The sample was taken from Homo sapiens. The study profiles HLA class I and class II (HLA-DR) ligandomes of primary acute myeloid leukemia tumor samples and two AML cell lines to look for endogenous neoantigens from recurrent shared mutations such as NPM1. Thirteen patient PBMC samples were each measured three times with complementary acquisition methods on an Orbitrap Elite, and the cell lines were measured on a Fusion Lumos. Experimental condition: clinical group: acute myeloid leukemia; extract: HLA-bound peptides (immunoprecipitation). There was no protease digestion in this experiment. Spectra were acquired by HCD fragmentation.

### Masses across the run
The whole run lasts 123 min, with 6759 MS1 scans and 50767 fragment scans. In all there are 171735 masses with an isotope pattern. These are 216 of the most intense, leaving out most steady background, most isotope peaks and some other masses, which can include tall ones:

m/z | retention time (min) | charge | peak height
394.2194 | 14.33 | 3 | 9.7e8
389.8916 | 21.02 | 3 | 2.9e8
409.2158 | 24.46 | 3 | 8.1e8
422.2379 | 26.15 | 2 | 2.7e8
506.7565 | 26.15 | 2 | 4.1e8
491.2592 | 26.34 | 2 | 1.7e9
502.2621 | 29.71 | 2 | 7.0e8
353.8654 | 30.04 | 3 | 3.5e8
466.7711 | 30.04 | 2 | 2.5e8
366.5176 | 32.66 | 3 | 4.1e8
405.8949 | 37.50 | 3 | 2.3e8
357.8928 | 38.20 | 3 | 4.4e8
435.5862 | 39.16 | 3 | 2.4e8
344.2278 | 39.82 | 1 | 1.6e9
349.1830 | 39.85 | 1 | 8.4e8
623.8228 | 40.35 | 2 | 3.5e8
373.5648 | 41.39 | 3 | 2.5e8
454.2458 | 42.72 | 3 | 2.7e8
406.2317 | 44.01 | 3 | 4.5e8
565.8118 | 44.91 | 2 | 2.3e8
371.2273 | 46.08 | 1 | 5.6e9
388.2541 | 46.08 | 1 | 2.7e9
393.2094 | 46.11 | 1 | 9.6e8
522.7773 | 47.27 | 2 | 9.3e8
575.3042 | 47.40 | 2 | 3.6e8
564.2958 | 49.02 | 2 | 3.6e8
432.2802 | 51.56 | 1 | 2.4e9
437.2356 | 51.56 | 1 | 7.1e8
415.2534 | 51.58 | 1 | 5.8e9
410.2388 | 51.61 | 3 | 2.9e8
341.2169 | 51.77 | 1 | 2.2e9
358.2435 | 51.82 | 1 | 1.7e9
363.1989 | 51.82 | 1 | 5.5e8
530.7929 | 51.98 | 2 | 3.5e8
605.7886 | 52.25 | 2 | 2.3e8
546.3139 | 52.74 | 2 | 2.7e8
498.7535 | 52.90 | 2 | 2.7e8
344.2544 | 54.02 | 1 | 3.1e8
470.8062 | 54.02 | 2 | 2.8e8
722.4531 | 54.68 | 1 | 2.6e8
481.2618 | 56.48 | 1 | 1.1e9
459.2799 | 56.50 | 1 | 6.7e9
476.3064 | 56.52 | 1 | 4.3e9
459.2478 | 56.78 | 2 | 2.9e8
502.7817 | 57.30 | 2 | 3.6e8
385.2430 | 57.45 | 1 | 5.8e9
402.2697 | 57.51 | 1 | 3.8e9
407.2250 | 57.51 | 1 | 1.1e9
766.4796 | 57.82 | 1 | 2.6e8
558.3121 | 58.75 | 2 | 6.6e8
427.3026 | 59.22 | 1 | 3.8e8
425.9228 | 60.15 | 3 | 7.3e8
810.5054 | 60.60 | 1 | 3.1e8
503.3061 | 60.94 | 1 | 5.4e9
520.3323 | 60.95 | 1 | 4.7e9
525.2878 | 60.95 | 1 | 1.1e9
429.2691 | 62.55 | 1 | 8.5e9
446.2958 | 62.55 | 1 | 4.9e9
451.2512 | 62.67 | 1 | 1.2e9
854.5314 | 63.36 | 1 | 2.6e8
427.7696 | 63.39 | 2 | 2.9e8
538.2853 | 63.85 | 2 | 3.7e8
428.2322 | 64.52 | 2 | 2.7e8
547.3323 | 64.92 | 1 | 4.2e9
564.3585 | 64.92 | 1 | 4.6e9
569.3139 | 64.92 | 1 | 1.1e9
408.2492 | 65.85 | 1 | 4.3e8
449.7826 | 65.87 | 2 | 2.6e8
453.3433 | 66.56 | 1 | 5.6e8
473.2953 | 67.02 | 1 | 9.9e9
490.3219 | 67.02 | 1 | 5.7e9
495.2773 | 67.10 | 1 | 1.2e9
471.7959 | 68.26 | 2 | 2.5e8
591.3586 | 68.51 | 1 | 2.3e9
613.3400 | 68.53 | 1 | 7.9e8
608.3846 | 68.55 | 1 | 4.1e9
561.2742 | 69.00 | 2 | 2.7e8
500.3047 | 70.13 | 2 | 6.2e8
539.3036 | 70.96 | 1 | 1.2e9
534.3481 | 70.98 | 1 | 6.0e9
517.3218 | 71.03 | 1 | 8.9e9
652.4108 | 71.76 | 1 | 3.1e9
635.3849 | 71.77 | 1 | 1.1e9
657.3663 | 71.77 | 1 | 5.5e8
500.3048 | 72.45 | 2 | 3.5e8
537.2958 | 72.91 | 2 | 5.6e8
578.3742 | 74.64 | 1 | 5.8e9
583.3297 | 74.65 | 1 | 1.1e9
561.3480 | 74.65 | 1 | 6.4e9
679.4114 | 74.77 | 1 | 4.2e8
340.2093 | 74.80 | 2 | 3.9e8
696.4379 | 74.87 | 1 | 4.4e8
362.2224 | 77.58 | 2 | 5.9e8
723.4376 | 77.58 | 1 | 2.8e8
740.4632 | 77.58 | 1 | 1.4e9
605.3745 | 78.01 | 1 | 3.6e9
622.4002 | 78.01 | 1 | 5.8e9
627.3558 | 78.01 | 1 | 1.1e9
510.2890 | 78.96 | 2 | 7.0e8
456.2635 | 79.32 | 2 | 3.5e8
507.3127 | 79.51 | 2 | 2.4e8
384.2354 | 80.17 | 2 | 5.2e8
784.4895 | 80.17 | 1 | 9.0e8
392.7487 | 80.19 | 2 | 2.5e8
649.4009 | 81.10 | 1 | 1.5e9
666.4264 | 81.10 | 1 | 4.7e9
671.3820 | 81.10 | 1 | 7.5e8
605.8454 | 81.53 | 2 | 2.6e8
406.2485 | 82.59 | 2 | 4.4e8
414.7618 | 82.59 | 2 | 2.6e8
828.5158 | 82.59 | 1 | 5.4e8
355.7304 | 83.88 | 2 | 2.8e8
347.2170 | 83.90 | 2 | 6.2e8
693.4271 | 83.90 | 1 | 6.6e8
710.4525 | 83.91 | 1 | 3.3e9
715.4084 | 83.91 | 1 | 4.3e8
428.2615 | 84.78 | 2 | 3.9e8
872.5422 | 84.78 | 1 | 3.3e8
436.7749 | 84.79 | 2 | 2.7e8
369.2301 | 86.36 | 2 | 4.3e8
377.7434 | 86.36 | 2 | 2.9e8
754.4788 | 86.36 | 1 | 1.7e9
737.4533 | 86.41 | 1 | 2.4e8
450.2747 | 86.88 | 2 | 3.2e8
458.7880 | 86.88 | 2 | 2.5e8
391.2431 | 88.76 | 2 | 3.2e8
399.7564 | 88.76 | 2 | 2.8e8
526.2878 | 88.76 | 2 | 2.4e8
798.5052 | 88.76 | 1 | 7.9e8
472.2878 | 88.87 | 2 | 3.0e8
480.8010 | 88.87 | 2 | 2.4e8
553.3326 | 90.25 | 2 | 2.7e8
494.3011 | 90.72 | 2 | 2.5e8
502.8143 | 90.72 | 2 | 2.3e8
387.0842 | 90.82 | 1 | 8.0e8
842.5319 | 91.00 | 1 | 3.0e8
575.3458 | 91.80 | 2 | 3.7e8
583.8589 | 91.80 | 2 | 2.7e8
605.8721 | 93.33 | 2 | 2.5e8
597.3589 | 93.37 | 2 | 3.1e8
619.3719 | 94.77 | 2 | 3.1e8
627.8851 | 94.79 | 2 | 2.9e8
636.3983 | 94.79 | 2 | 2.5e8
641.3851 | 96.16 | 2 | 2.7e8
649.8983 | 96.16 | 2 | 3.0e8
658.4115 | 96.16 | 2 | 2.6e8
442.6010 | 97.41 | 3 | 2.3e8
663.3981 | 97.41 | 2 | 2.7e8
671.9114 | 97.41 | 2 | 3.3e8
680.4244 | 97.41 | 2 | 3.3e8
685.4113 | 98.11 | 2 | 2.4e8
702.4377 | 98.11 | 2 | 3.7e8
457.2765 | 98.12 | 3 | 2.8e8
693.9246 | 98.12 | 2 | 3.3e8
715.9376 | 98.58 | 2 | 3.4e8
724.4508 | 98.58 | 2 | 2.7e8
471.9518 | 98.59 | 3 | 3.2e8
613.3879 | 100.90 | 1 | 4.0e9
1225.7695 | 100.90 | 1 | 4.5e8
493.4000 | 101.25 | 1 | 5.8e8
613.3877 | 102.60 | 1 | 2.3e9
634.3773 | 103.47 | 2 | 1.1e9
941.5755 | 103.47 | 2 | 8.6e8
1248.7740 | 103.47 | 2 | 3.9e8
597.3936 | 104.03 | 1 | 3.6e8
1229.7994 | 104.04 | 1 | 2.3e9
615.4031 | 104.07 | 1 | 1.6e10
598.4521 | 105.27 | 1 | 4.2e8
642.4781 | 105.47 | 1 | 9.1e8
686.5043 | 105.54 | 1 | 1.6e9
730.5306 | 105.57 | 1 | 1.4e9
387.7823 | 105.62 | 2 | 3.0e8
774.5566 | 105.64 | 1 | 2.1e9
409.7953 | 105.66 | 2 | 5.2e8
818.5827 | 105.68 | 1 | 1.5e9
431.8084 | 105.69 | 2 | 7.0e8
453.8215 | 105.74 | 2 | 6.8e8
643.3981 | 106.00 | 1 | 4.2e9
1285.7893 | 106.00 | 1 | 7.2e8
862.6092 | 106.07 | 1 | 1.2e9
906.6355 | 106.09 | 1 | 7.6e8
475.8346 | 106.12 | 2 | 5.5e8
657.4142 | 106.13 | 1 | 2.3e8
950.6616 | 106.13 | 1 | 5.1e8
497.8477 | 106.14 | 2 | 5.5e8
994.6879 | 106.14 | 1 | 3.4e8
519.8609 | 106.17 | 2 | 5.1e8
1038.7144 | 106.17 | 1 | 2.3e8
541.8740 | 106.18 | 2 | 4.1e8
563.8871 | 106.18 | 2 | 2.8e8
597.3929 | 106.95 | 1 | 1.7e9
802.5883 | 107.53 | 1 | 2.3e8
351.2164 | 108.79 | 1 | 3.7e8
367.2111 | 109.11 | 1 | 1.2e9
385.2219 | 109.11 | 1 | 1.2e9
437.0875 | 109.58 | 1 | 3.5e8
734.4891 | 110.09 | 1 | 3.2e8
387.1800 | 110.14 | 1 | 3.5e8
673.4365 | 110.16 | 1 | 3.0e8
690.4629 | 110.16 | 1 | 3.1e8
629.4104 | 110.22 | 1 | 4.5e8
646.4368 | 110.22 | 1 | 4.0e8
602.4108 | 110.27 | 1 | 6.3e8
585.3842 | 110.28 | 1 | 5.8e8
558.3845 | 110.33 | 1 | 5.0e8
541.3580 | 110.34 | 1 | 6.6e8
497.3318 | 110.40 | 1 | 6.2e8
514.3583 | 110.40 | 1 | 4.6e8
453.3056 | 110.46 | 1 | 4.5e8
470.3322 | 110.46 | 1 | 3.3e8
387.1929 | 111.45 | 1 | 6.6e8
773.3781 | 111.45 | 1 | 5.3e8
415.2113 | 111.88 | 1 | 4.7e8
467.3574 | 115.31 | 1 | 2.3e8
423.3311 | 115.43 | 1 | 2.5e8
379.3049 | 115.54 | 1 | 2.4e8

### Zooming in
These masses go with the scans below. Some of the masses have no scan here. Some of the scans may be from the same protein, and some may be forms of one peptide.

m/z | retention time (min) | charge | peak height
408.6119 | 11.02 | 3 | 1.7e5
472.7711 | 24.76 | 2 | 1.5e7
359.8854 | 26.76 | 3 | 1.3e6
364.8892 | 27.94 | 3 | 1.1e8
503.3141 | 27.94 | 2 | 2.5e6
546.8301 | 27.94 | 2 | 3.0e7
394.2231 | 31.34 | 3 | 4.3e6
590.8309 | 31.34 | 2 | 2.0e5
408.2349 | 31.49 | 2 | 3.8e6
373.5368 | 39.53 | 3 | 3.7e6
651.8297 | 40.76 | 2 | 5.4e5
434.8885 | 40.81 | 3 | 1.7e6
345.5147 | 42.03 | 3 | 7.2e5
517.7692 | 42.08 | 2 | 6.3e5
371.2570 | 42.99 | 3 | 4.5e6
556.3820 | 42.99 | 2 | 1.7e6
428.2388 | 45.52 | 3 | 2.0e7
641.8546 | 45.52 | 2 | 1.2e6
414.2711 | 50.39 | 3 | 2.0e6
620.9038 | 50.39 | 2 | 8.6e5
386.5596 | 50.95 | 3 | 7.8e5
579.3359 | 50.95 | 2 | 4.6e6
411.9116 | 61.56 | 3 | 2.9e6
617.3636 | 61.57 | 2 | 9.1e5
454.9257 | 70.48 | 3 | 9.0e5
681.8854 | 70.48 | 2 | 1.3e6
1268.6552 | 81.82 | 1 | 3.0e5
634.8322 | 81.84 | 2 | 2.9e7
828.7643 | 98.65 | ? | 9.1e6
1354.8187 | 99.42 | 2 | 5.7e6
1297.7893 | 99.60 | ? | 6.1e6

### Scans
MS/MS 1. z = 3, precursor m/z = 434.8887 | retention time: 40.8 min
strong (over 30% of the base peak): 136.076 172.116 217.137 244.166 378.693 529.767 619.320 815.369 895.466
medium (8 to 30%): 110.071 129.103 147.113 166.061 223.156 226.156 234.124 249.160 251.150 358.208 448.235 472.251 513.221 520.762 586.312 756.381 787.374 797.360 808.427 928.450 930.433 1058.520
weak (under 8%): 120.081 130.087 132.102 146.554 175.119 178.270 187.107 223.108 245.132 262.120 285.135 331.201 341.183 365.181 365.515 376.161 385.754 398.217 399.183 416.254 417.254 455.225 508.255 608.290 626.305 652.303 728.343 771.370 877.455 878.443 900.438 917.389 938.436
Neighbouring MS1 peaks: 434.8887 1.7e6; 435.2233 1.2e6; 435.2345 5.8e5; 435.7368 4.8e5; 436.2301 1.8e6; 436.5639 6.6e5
Interpretation: MIYSTRYGSPK
Chance of being right: 99%
Could also be: none
Protein: Voltage-gated potassium channel subunit beta-2 (KCNAB2, Q13303)
Fragment annotation:
mz,ion
129.10,y1-H2O
130.09,y1-NH3
136.08,Y immonium
147.11,y1
217.14,a2
226.16,y2-H2O
244.17,y2
245.13,b2
331.20,y3
448.24,y8^2
508.26,int. YSTR
520.76,y9-H2O^2
529.77,y9^2
586.31,y10^2
808.43,y7
877.46,y8-H2O
878.44,y8-NH3
895.47,y8
1058.52,y9

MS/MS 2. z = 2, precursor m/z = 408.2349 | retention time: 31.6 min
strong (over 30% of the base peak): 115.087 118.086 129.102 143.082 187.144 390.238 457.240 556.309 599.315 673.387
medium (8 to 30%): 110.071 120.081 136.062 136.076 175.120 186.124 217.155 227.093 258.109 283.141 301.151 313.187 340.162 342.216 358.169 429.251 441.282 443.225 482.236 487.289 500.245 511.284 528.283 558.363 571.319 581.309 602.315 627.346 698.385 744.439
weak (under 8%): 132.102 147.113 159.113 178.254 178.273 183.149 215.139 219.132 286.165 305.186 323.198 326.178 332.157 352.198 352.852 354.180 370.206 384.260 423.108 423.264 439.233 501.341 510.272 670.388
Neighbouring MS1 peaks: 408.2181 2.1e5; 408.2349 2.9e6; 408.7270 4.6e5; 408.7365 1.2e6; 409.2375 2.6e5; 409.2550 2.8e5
Interpretation: AADGKGVVV
Chance of being right: 99%
Could also be: none
Protein: Large ribosomal subunit protein eL28 (RPL28, P46779)
Fragment annotation:
mz,ion
115.09,a2
118.09,y1
143.08,b2
217.16,y2
258.11,b3
301.15,int. DGK
342.22,int. GKGV
384.26,int. KGVV
443.23,b5
482.24,b6-H2O
500.25,b6
501.34,y5
558.36,y6
571.32,a7
581.31,b7-H2O
599.32,b7
670.39,a8
673.39,y7
698.39,b8

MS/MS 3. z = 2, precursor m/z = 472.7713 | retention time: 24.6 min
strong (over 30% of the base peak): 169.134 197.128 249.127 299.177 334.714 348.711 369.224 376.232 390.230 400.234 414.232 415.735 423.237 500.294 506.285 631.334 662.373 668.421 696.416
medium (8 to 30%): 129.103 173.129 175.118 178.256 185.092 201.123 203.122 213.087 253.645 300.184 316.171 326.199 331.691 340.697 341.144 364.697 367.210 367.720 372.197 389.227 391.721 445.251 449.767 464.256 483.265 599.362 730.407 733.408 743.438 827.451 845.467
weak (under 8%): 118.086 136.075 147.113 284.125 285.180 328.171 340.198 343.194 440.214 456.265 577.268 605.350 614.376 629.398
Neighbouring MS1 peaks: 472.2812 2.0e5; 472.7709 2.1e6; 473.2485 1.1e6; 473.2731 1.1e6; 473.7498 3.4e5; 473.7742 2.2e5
Interpretation: RSQKPVMV
Chance of being right: 98%
Could also be: none
Protein: Large ribosomal subunit protein eL28 (RPL28, P46779)
Fragment annotation:
mz,ion
118.09,y1
249.13,y2
299.18,b5^2
328.17,int. PVM
340.20,b6-NH3^2
348.71,b6^2
372.20,b3
414.23,b7^2
445.25,y4
456.27,int. KPVM
464.26,p-NH3^2
483.27,b4-NH3
500.29,b4
668.42,a6
696.42,b6
827.45,b7
Likely interfering peptide: DPAGVHPPR [z=2] - y1 175.12, b2 213.09, b3 284.13, b4 341.14, y3 369.22, b5 440.21, y4 506.29, y5 605.35, y6 662.37, y7 733.41

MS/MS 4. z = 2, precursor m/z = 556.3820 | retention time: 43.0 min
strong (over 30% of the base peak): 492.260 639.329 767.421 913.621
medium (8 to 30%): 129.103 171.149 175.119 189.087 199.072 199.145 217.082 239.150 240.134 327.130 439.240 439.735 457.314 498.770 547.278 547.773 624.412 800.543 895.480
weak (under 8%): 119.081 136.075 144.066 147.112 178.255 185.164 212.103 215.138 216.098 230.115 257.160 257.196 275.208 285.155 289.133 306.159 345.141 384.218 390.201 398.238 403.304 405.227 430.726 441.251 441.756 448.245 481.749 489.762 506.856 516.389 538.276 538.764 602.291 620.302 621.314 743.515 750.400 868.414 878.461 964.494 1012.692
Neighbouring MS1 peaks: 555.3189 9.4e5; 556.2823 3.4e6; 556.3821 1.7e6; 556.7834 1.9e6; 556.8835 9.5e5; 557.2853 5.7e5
Interpretation: VVLGNIIKKK
Chance of being right: 99%
Could also be: none
Protein: Voltage-gated potassium channel subunit beta-2 (KCNAB2, Q13303)
Fragment annotation:
mz,ion
129.10,y1-H2O
147.11,y1
171.15,a2
199.15,b2
257.20,y2-H2O
275.21,y2
403.30,y3
457.31,y8^2
516.39,y4
743.52,y6
800.54,y7
913.62,y8
1012.69,y9
Likely interfering peptide: DTQKFSVMR [z=2] - y1 175.12, b2 217.08, y2 306.16, b3 345.14, y3 405.23, y4 492.26, b5 620.30, y5 639.33, y6 767.42, y7 895.48

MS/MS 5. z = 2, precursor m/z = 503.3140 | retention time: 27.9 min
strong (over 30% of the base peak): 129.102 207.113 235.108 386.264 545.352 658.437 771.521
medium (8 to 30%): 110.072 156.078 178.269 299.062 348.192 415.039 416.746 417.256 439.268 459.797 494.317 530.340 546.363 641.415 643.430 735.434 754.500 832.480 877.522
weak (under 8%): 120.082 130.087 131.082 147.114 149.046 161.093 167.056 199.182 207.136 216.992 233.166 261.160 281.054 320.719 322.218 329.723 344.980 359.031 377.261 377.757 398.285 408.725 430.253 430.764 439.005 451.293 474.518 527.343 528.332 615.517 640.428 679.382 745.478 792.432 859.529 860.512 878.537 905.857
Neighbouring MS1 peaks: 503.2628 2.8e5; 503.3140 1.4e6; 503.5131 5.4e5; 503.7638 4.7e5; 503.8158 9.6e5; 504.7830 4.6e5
Interpretation: SFLIKRNK
Chance of being right: 99%
Could also be: none
Protein: Large ribosomal subunit protein eL28 (RPL28, P46779)
Fragment annotation:
mz,ion
120.08,F immonium
129.10,y1-H2O
130.09,y1-NH3
147.11,y1
207.11,a2
235.11,b2
261.16,y2
329.72,y5^2
348.19,b3
377.76,y6-NH3^2
386.26,y6^2
398.29,int. IKR
417.26,y3
430.25,b7^2
451.29,y7-NH3^2
459.80,y7^2
494.32,p-H2O^2
527.34,y4-H2O
528.33,y4-NH3
545.35,y4
641.42,y5-NH3
658.44,y5
745.48,b6
754.50,y6-NH3
771.52,y6
859.53,b7

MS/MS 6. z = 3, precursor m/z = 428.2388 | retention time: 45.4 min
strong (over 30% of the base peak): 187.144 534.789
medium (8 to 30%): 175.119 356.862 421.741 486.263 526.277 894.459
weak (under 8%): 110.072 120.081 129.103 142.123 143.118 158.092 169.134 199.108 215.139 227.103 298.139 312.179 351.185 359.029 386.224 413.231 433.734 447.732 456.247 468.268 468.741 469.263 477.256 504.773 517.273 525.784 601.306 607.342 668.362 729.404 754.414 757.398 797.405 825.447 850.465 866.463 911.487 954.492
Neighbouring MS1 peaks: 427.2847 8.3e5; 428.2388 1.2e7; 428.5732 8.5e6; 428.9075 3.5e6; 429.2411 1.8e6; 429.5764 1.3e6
Interpretation: TIPEAFRGVHR
Chance of being right: 99%
Could also be: none
Protein: Chloride intracellular channel protein 1 (CLIC1, O00299)
Fragment annotation:
mz,ion
110.07,H immonium
120.08,F immonium
158.09,y1-NH3
175.12,y1
187.14,a2
199.11,int. PE-CO
215.14,b2
227.10,int. PE
298.14,int. PEA
312.18,y2
356.86,y9^3
386.22,y6^2
413.23,y7-NH3^2
421.74,y7^2
468.27,y4
525.78,y9-H2O^2
526.28,y9-NH3^2
534.79,y9^2
601.31,int. PEAFR
607.34,y5-NH3
754.41,y6-NH3
825.45,y7-NH3

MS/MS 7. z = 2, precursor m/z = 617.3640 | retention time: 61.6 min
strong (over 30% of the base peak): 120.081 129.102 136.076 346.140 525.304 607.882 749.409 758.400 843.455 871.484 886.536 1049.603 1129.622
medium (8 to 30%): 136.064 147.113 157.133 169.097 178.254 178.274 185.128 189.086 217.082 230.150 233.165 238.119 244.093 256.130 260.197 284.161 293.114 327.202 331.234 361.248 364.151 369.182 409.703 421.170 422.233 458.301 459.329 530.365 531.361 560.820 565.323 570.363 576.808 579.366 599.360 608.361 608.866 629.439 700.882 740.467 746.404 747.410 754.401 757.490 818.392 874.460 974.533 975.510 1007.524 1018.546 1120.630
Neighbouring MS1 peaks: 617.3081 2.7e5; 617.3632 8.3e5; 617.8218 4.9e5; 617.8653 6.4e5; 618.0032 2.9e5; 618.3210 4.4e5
Interpretation: LAYEQVAKALK
Chance of being right: 99%
Could also be: none
Protein: Chloride intracellular channel protein 1 (CLIC1, O00299)
Fragment annotation:
mz,ion
129.10,y1-H2O
136.08,Y immonium
147.11,y1
157.13,a2
185.13,b2
260.20,y2
331.23,y3
346.14,int. AYE-H2O
364.15,int. AYE
421.17,int. YEQ
459.33,y4
525.30,y9^2
530.37,y5
560.82,y10^2
608.36,p-H2O^2
608.87,p-H2O^2+i
629.44,y6
740.47,y7-NH3
757.49,y7
886.54,y8
974.53,b9
1049.60,y9
1120.63,y10

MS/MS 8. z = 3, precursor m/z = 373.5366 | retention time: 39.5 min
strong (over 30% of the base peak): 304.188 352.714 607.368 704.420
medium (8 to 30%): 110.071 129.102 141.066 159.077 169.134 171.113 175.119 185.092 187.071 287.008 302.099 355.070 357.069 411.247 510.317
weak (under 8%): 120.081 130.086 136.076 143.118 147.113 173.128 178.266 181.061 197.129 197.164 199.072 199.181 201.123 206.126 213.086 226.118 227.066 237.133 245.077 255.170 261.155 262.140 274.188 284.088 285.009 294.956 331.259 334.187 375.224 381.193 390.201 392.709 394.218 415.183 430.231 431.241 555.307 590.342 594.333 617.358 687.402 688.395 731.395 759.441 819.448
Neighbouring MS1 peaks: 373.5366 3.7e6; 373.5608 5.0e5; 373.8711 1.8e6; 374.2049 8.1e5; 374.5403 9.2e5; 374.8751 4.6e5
Interpretation: LGEDPPVHVR
Chance of being right: 99%
Could also be: none
Protein: Nephrocystin-4 (NPHP4, O75161)
Fragment annotation:
mz,ion
110.07,H immonium
143.12,a2
159.08,int. GE-CO
169.13,int. PV-CO
171.11,b2
175.12,y1
185.09,int. DP-CO
187.07,int. GE
197.13,int. PV
206.13,y3^2
213.09,int. DP
227.07,int. ED-H2O
237.13,int. VH
245.08,int. ED
274.19,y2
284.09,int. GED-H2O
302.10,int. GED
304.19,y5^2
334.19,int. PVH
352.71,y6^2
394.22,y3-NH3
411.25,y3
415.18,b4
431.24,int. PPVH
510.32,y4
590.34,y5-NH3
607.37,y5
704.42,y6
819.45,y7

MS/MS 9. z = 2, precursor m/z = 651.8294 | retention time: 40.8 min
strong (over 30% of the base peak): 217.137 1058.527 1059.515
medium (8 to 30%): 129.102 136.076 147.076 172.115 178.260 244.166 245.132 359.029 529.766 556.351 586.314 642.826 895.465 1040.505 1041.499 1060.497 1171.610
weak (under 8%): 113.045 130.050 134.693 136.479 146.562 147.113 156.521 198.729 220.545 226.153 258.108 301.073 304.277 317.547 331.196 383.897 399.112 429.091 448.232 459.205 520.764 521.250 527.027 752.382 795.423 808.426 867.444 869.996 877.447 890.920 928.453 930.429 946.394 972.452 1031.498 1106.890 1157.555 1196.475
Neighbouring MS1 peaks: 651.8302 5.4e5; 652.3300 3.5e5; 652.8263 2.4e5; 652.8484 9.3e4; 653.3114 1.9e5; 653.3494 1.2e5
The same neutral mass as scan 1, at another charge and at about the same time. The peaks in common include that scan's y2, y3, y7, y8, y8^2, y9, y9^2 and y10^2.
Interpretation: MIYSTRYGSPK
Chance of being right: 99%
Could also be: none
Protein: Voltage-gated potassium channel subunit beta-2 (KCNAB2, Q13303)
Fragment annotation:
mz,ion
129.10,y1-H2O
136.08,Y immonium
147.11,y1
217.14,a2
244.17,y2
245.13,b2
331.20,y3
448.23,y8^2
520.76,y9-H2O^2
521.25,b9-H2O^2
529.77,y9^2
586.31,y10^2
642.83,p-H2O^2
752.38,b6
808.43,y7
877.45,y8-H2O
895.47,y8
972.45,b8
1040.51,y9-H2O
1058.53,y9
1171.61,y10

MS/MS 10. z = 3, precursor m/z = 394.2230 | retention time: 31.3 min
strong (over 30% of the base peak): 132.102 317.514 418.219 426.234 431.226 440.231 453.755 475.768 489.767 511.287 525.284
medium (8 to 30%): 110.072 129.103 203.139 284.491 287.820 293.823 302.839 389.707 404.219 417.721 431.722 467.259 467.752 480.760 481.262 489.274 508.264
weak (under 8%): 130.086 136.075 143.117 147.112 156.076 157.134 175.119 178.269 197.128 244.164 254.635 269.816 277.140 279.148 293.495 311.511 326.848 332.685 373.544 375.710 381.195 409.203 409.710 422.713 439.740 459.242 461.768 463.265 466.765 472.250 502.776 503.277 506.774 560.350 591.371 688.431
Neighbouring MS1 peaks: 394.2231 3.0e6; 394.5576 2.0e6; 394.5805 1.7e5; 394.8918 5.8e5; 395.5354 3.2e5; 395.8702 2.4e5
Interpretation: HRVDRNTVAL
Chance of being right: 99%
Could also be: none
Protein: Coiled-coil domain-containing protein 106 (CCDC106, Q9BWC9)
Fragment annotation:
mz,ion
110.07,H immonium
132.10,y1
203.14,y2
254.64,b4^2
277.14,b2-NH3
332.69,b5^2
381.20,b6-NH3^2
389.71,b6^2
431.23,b7-H2O^2
431.72,b7-NH3^2
440.23,b7^2
480.76,b8-H2O^2
481.26,b8-H2O^2+i
489.77,b8^2
508.26,b4
525.28,b9^2

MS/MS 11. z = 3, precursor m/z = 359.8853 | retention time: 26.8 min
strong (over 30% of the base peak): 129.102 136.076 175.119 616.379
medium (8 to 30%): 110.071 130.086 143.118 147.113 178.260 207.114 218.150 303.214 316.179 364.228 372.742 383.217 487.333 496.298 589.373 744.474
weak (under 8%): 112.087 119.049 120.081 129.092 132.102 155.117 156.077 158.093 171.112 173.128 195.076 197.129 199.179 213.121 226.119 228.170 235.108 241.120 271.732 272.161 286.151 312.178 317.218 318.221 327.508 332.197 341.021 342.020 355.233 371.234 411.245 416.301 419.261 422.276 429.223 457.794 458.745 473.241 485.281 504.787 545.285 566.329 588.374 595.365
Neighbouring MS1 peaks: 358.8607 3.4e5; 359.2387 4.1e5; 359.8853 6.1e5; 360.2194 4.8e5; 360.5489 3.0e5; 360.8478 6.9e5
Interpretation: YAVKEAIKR
Chance of being right: 99%
Could also be: none
Protein: Ubiquitin carboxyl-terminal hydrolase 24 (USP24, Q9UPU5)
Fragment annotation:
mz,ion
112.09,R-NH3 immonium
136.08,Y immonium
143.12,int. AV-CO
158.09,y1-NH3
171.11,int. AV
175.12,y1
207.11,a2
228.17,int. VK
235.11,b2
303.21,y2
364.23,y6-NH3^2
372.74,y6^2
416.30,y3
422.28,y7^2
457.79,y8^2
487.33,y4
616.38,y5
744.47,y6

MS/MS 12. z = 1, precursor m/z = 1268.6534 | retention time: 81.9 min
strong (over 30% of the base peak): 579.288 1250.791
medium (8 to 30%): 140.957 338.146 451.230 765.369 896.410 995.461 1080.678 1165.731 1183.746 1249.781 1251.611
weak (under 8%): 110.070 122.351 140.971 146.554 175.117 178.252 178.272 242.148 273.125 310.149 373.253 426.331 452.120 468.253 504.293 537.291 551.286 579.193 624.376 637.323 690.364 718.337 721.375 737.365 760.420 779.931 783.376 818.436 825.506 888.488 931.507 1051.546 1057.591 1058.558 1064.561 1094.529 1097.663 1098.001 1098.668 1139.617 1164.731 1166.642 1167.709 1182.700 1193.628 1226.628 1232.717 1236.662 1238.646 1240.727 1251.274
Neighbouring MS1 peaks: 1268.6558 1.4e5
Interpretation: (+42.01)-SAHLQWMVVR
Chance of being right: 99%
Could also be: none
Protein: Large ribosomal subunit protein eL28 (RPL28, P46779)
Fragment annotation:
mz,ion
110.07,H immonium
175.12,y1
310.15,a3
338.15,b3
373.25,y3
451.23,b4
504.29,y4
579.29,b5
690.36,y5
737.37,a6
765.37,b6
818.44,y6
896.41,b7
931.51,y7
995.46,b8
1051.55,y8-NH3
1094.53,b9
1139.62,y9
1251.61,p-NH3

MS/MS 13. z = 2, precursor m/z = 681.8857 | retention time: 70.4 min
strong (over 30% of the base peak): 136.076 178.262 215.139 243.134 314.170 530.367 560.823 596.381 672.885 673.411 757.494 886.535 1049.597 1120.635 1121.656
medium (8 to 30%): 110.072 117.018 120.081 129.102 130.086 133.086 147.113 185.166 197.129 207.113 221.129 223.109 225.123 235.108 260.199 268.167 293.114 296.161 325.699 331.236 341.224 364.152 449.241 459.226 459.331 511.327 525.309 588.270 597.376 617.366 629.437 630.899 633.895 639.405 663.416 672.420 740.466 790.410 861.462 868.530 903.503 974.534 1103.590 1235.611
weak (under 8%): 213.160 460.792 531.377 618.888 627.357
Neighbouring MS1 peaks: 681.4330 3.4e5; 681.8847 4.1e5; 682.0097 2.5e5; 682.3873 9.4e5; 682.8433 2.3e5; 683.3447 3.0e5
Against scan 7, the neutral mass is about 129.04 Da heavier. Shared peaks include scan 7's y5, y6, y7, y8, y9, y9^2, y10 and y10^2. Moved by the same mass: scan 7's b2 to 314.17 (b3 here), b9 to 1103.59 (b10 here).
Interpretation: ELAYEQVAKALK
Chance of being right: 99%
Could also be: none
Protein: Chloride intracellular channel protein 1 (CLIC1, O00299)
Fragment annotation:
mz,ion
129.10,y1-H2O
130.09,y1-NH3
136.08,Y immonium
147.11,y1
207.11,int. AY-CO
215.14,a2
225.12,b2-H2O
235.11,int. AY
243.13,b2
260.20,y2
293.11,int. YE
296.16,b3-H2O
314.17,b3
331.24,y3
364.15,int. AYE
459.23,b4-H2O
459.33,y4
525.31,y9^2
530.37,y5
560.82,y10^2
588.27,b5-H2O
617.37,y11^2
629.44,y6
672.89,p-H2O^2
740.47,y7-NH3
757.49,y7
868.53,y8-H2O
886.54,y8
1049.60,y9
1103.59,b10
1120.64,y10

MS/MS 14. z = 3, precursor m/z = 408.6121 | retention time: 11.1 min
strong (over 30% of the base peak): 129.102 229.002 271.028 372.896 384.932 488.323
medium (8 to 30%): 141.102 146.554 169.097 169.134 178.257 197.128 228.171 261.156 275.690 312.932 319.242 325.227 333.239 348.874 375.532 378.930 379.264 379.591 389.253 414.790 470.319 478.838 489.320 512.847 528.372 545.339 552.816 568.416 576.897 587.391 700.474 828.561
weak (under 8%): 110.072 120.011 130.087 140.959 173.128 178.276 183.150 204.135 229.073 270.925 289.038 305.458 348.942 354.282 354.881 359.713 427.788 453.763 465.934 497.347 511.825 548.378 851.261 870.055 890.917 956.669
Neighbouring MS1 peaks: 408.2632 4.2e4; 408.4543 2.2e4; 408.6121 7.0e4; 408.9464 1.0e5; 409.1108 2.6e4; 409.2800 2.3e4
Interpretation: APVKKLVVKGGK
Chance of being right: 99%
Could also be: none
Protein: Large ribosomal subunit protein eL22 (RPL22, P35268)
Fragment annotation:
mz,ion
129.10,y1-H2O
130.09,y1-NH3
141.10,a2
169.10,b2
204.14,y2
261.16,y3
325.23,int. PVK
384.93,y11^3
389.25,y4
414.79,y8^2
470.32,y9-NH3^2
478.84,y9^2
488.32,y5
528.37,y10^2
576.90,y11^2
587.39,y6
700.47,y7
828.56,y8
956.67,y9

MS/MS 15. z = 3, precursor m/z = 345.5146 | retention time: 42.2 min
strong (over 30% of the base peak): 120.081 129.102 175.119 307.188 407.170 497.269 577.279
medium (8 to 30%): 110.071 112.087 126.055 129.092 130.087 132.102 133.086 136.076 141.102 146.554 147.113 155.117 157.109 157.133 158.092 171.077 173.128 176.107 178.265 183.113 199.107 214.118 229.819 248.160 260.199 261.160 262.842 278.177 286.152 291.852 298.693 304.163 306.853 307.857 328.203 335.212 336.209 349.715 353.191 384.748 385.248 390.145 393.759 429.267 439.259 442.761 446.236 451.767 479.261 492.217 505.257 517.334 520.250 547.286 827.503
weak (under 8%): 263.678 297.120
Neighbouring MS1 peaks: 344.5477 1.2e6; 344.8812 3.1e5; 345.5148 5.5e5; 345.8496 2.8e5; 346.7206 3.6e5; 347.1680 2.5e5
Interpretation: ESIKGLCER
Chance of being right: 99%
Could also be: none
Protein: Ferrochelatase, mitochondrial (FECH, P22830)
Fragment annotation:
mz,ion
112.09,R-NH3 immonium
157.11,y1-H2O
158.09,y1-NH3
175.12,y1
286.15,y2-H2O
304.16,y2
353.19,y6^2
390.15,y3-NH3
407.17,y3
497.27,b5-H2O
520.25,y4
577.28,y5

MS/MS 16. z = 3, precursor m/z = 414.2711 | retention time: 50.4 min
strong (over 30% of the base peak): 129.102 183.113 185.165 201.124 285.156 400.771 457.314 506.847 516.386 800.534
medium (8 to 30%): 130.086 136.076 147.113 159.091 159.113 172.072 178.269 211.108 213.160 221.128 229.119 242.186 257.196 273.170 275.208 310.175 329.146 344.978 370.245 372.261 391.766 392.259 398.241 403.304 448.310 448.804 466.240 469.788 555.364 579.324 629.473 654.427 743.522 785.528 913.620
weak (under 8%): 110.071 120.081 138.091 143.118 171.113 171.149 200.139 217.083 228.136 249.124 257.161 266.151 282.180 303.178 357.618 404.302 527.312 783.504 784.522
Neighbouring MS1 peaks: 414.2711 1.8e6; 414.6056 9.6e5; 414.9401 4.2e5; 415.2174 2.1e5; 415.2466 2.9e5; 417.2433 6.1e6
Against scan 4, this peptide measures about 129.04 Da heavier. Shared peaks include scan 4's y1, y2, y3, y4, y6, y7, y8 and y8^2.
Interpretation: EVVLGNIIKKK
Chance of being right: 99%
Could also be: none
Protein: Voltage-gated potassium channel subunit beta-2 (KCNAB2, Q13303)
Fragment annotation:
mz,ion
129.10,y1-H2O
130.09,y1-NH3
143.12,int. LG-CO
147.11,y1
171.11,int. LG
172.07,int. GN
185.17,int. VL-CO
200.14,int. NI-CO
201.12,a2
211.11,b2-H2O
213.16,int. VL
228.14,int. NI
229.12,b2
242.19,int. IK
257.20,y2-H2O
275.21,y2
285.16,int. LGN
310.18,b3-H2O
372.26,y6^2
392.26,y7-NH3^2
398.24,int. LGNI
400.77,y7^2
403.30,y3
448.80,y8-NH3^2
457.31,y8^2
506.85,y9^2
516.39,y4
629.47,y5
743.52,y6
783.50,y7-NH3
800.53,y7
913.62,y8

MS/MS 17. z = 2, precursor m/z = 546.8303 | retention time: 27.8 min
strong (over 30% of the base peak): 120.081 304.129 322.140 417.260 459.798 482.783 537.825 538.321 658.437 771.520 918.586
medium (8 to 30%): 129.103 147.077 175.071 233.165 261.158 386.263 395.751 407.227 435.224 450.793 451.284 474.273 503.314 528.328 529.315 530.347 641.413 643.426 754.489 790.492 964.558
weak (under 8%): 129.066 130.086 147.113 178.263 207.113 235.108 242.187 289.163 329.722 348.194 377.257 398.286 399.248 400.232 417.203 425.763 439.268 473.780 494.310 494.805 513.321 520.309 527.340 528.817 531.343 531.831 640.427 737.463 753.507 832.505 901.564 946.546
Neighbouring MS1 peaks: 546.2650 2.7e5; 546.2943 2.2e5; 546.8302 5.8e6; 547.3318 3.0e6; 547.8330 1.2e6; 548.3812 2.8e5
Compared with scan 5, this peptide measures about 87.03 Da heavier. Shared peaks include scan 5's y1, y2, y3, y5, y5^2, y6, y6^2 and y7^2. Moved by the same mass, divided by the ion's charge: scan 5's b2 to 322.14 (b3 here), b3 to 435.22 (b4 here), b6 to 832.51 (b7 here), b7 to 946.55 (b8 here), b7^2 to 473.78 (b8^2 here).
Interpretation: SSFLIKRNK
Chance of being right: 99%
Could also be: none
Protein: Large ribosomal subunit protein eL28 (RPL28, P46779)
Fragment annotation:
mz,ion
120.08,F immonium
129.10,y1-H2O
130.09,y1-NH3
147.08,a2
147.11,y1
175.07,b2
207.11,int. SF-CO
235.11,int. SF
242.19,int. IK
261.16,y2
304.13,b3-H2O
322.14,b3
329.72,y5^2
348.19,int. SFL
386.26,y6^2
398.29,int. IKR
399.25,y3-H2O
400.23,y3-NH3
407.23,a4
417.26,y3
435.22,b4
451.28,y7-NH3^2
459.80,y7^2
473.78,b8^2
494.31,y8-H2O^2
494.81,y8-NH3^2
503.31,y8^2
527.34,y4-H2O
528.33,y4-NH3
537.83,p-H2O^2
538.32,p-NH3^2
641.41,y5-NH3
658.44,y5
754.49,y6-NH3
771.52,y6
832.51,b7
901.56,y7-NH3
918.59,y7
946.55,b8

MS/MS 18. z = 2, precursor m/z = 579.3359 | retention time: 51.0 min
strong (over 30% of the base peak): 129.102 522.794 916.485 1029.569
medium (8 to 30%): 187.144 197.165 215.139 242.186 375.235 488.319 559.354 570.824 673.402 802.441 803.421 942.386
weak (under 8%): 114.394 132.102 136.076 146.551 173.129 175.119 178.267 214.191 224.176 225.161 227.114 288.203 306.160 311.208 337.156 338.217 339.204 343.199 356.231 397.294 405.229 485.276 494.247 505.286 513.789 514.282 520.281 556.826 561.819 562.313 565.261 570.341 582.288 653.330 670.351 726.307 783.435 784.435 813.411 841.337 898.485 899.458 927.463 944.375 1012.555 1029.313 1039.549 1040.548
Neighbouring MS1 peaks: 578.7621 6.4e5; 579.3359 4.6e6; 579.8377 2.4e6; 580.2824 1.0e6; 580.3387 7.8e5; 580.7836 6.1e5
Interpretation: KLNENAISRL
Chance of being right: 99%
Could also be: none
Protein: Tripartite motif-containing protein 16 (TRIM16, O95361)
Fragment annotation:
mz,ion
132.10,y1
214.19,a2
224.18,b2-H2O
225.16,b2-NH3
242.19,b2
288.20,y2
338.22,b3-H2O
339.20,b3-NH3
356.23,b3
375.24,y3
485.28,b4
488.32,y4
513.79,b9^2
559.35,y5
570.82,p-NH3^2
582.29,b5-NH3
653.33,b6-NH3
670.35,b6
673.40,y6
783.44,b7
784.44,y7-H2O
802.44,y7
899.46,y8-NH3
916.49,y8
1029.57,y9

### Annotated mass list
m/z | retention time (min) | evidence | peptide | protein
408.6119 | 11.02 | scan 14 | APVKKLVVKGGK | RPL22
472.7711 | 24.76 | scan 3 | RSQKPVMV | RPL28
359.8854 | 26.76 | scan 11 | YAVKEAIKR | USP24
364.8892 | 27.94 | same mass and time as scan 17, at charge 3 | SSFLIKRNK | RPL28
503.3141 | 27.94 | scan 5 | SFLIKRNK | RPL28
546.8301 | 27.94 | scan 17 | SSFLIKRNK | RPL28
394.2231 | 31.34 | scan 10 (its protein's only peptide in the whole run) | HRVDRNTVAL | CCDC106 (rests on one peptide)
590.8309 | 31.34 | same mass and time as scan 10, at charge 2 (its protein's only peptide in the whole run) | HRVDRNTVAL | CCDC106 (rests on one peptide)
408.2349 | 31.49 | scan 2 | AADGKGVVV | RPL28
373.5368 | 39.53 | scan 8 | LGEDPPVHVR | NPHP4
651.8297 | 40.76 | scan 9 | MIYSTRYGSPK | KCNAB2
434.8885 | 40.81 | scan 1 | MIYSTRYGSPK | KCNAB2
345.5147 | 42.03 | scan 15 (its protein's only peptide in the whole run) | ESIKGLCER | FECH (rests on one peptide)
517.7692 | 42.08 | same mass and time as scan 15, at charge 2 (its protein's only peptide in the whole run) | ESIKGLCER | FECH (rests on one peptide)
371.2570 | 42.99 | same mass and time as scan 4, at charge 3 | VVLGNIIKKK | KCNAB2
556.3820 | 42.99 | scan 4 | VVLGNIIKKK | KCNAB2
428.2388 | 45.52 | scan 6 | TIPEAFRGVHR | CLIC1
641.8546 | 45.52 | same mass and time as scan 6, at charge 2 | TIPEAFRGVHR | CLIC1
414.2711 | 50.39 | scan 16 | EVVLGNIIKKK | KCNAB2
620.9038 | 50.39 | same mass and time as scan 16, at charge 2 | EVVLGNIIKKK | KCNAB2
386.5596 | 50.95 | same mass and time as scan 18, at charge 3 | KLNENAISRL | TRIM16
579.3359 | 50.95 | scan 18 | KLNENAISRL | TRIM16
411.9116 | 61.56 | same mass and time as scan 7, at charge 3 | LAYEQVAKALK | CLIC1
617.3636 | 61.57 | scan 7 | LAYEQVAKALK | CLIC1
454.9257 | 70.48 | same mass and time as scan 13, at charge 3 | ELAYEQVAKALK | CLIC1
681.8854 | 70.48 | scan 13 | ELAYEQVAKALK | CLIC1
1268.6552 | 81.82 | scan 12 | (+42.01)-SAHLQWMVVR | RPL28
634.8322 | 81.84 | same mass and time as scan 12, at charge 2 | (+42.01)-SAHLQWMVVR | RPL28
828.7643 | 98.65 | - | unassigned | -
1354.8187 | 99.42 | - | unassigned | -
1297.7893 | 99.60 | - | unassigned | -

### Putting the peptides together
- Scans 1, 4, 9 and 16: 3 peptides of Voltage-gated potassium channel subunit beta-2 (KCNAB2, Q13303). These scans cover residues 23-33 and 96-106 of its 367 residues.
- Scans 2, 3, 5, 12 and 17: 5 peptides of Large ribosomal subunit protein eL28 (RPL28, P46779). These scans cover residues 2-11, 14-22, 54-62 and 119-126 of its 137 residues.
- Scans 6, 7 and 13: 3 peptides of Chloride intracellular channel protein 1 (CLIC1, O00299). These scans cover residues 198-208 and 230-241 of its 241 residues.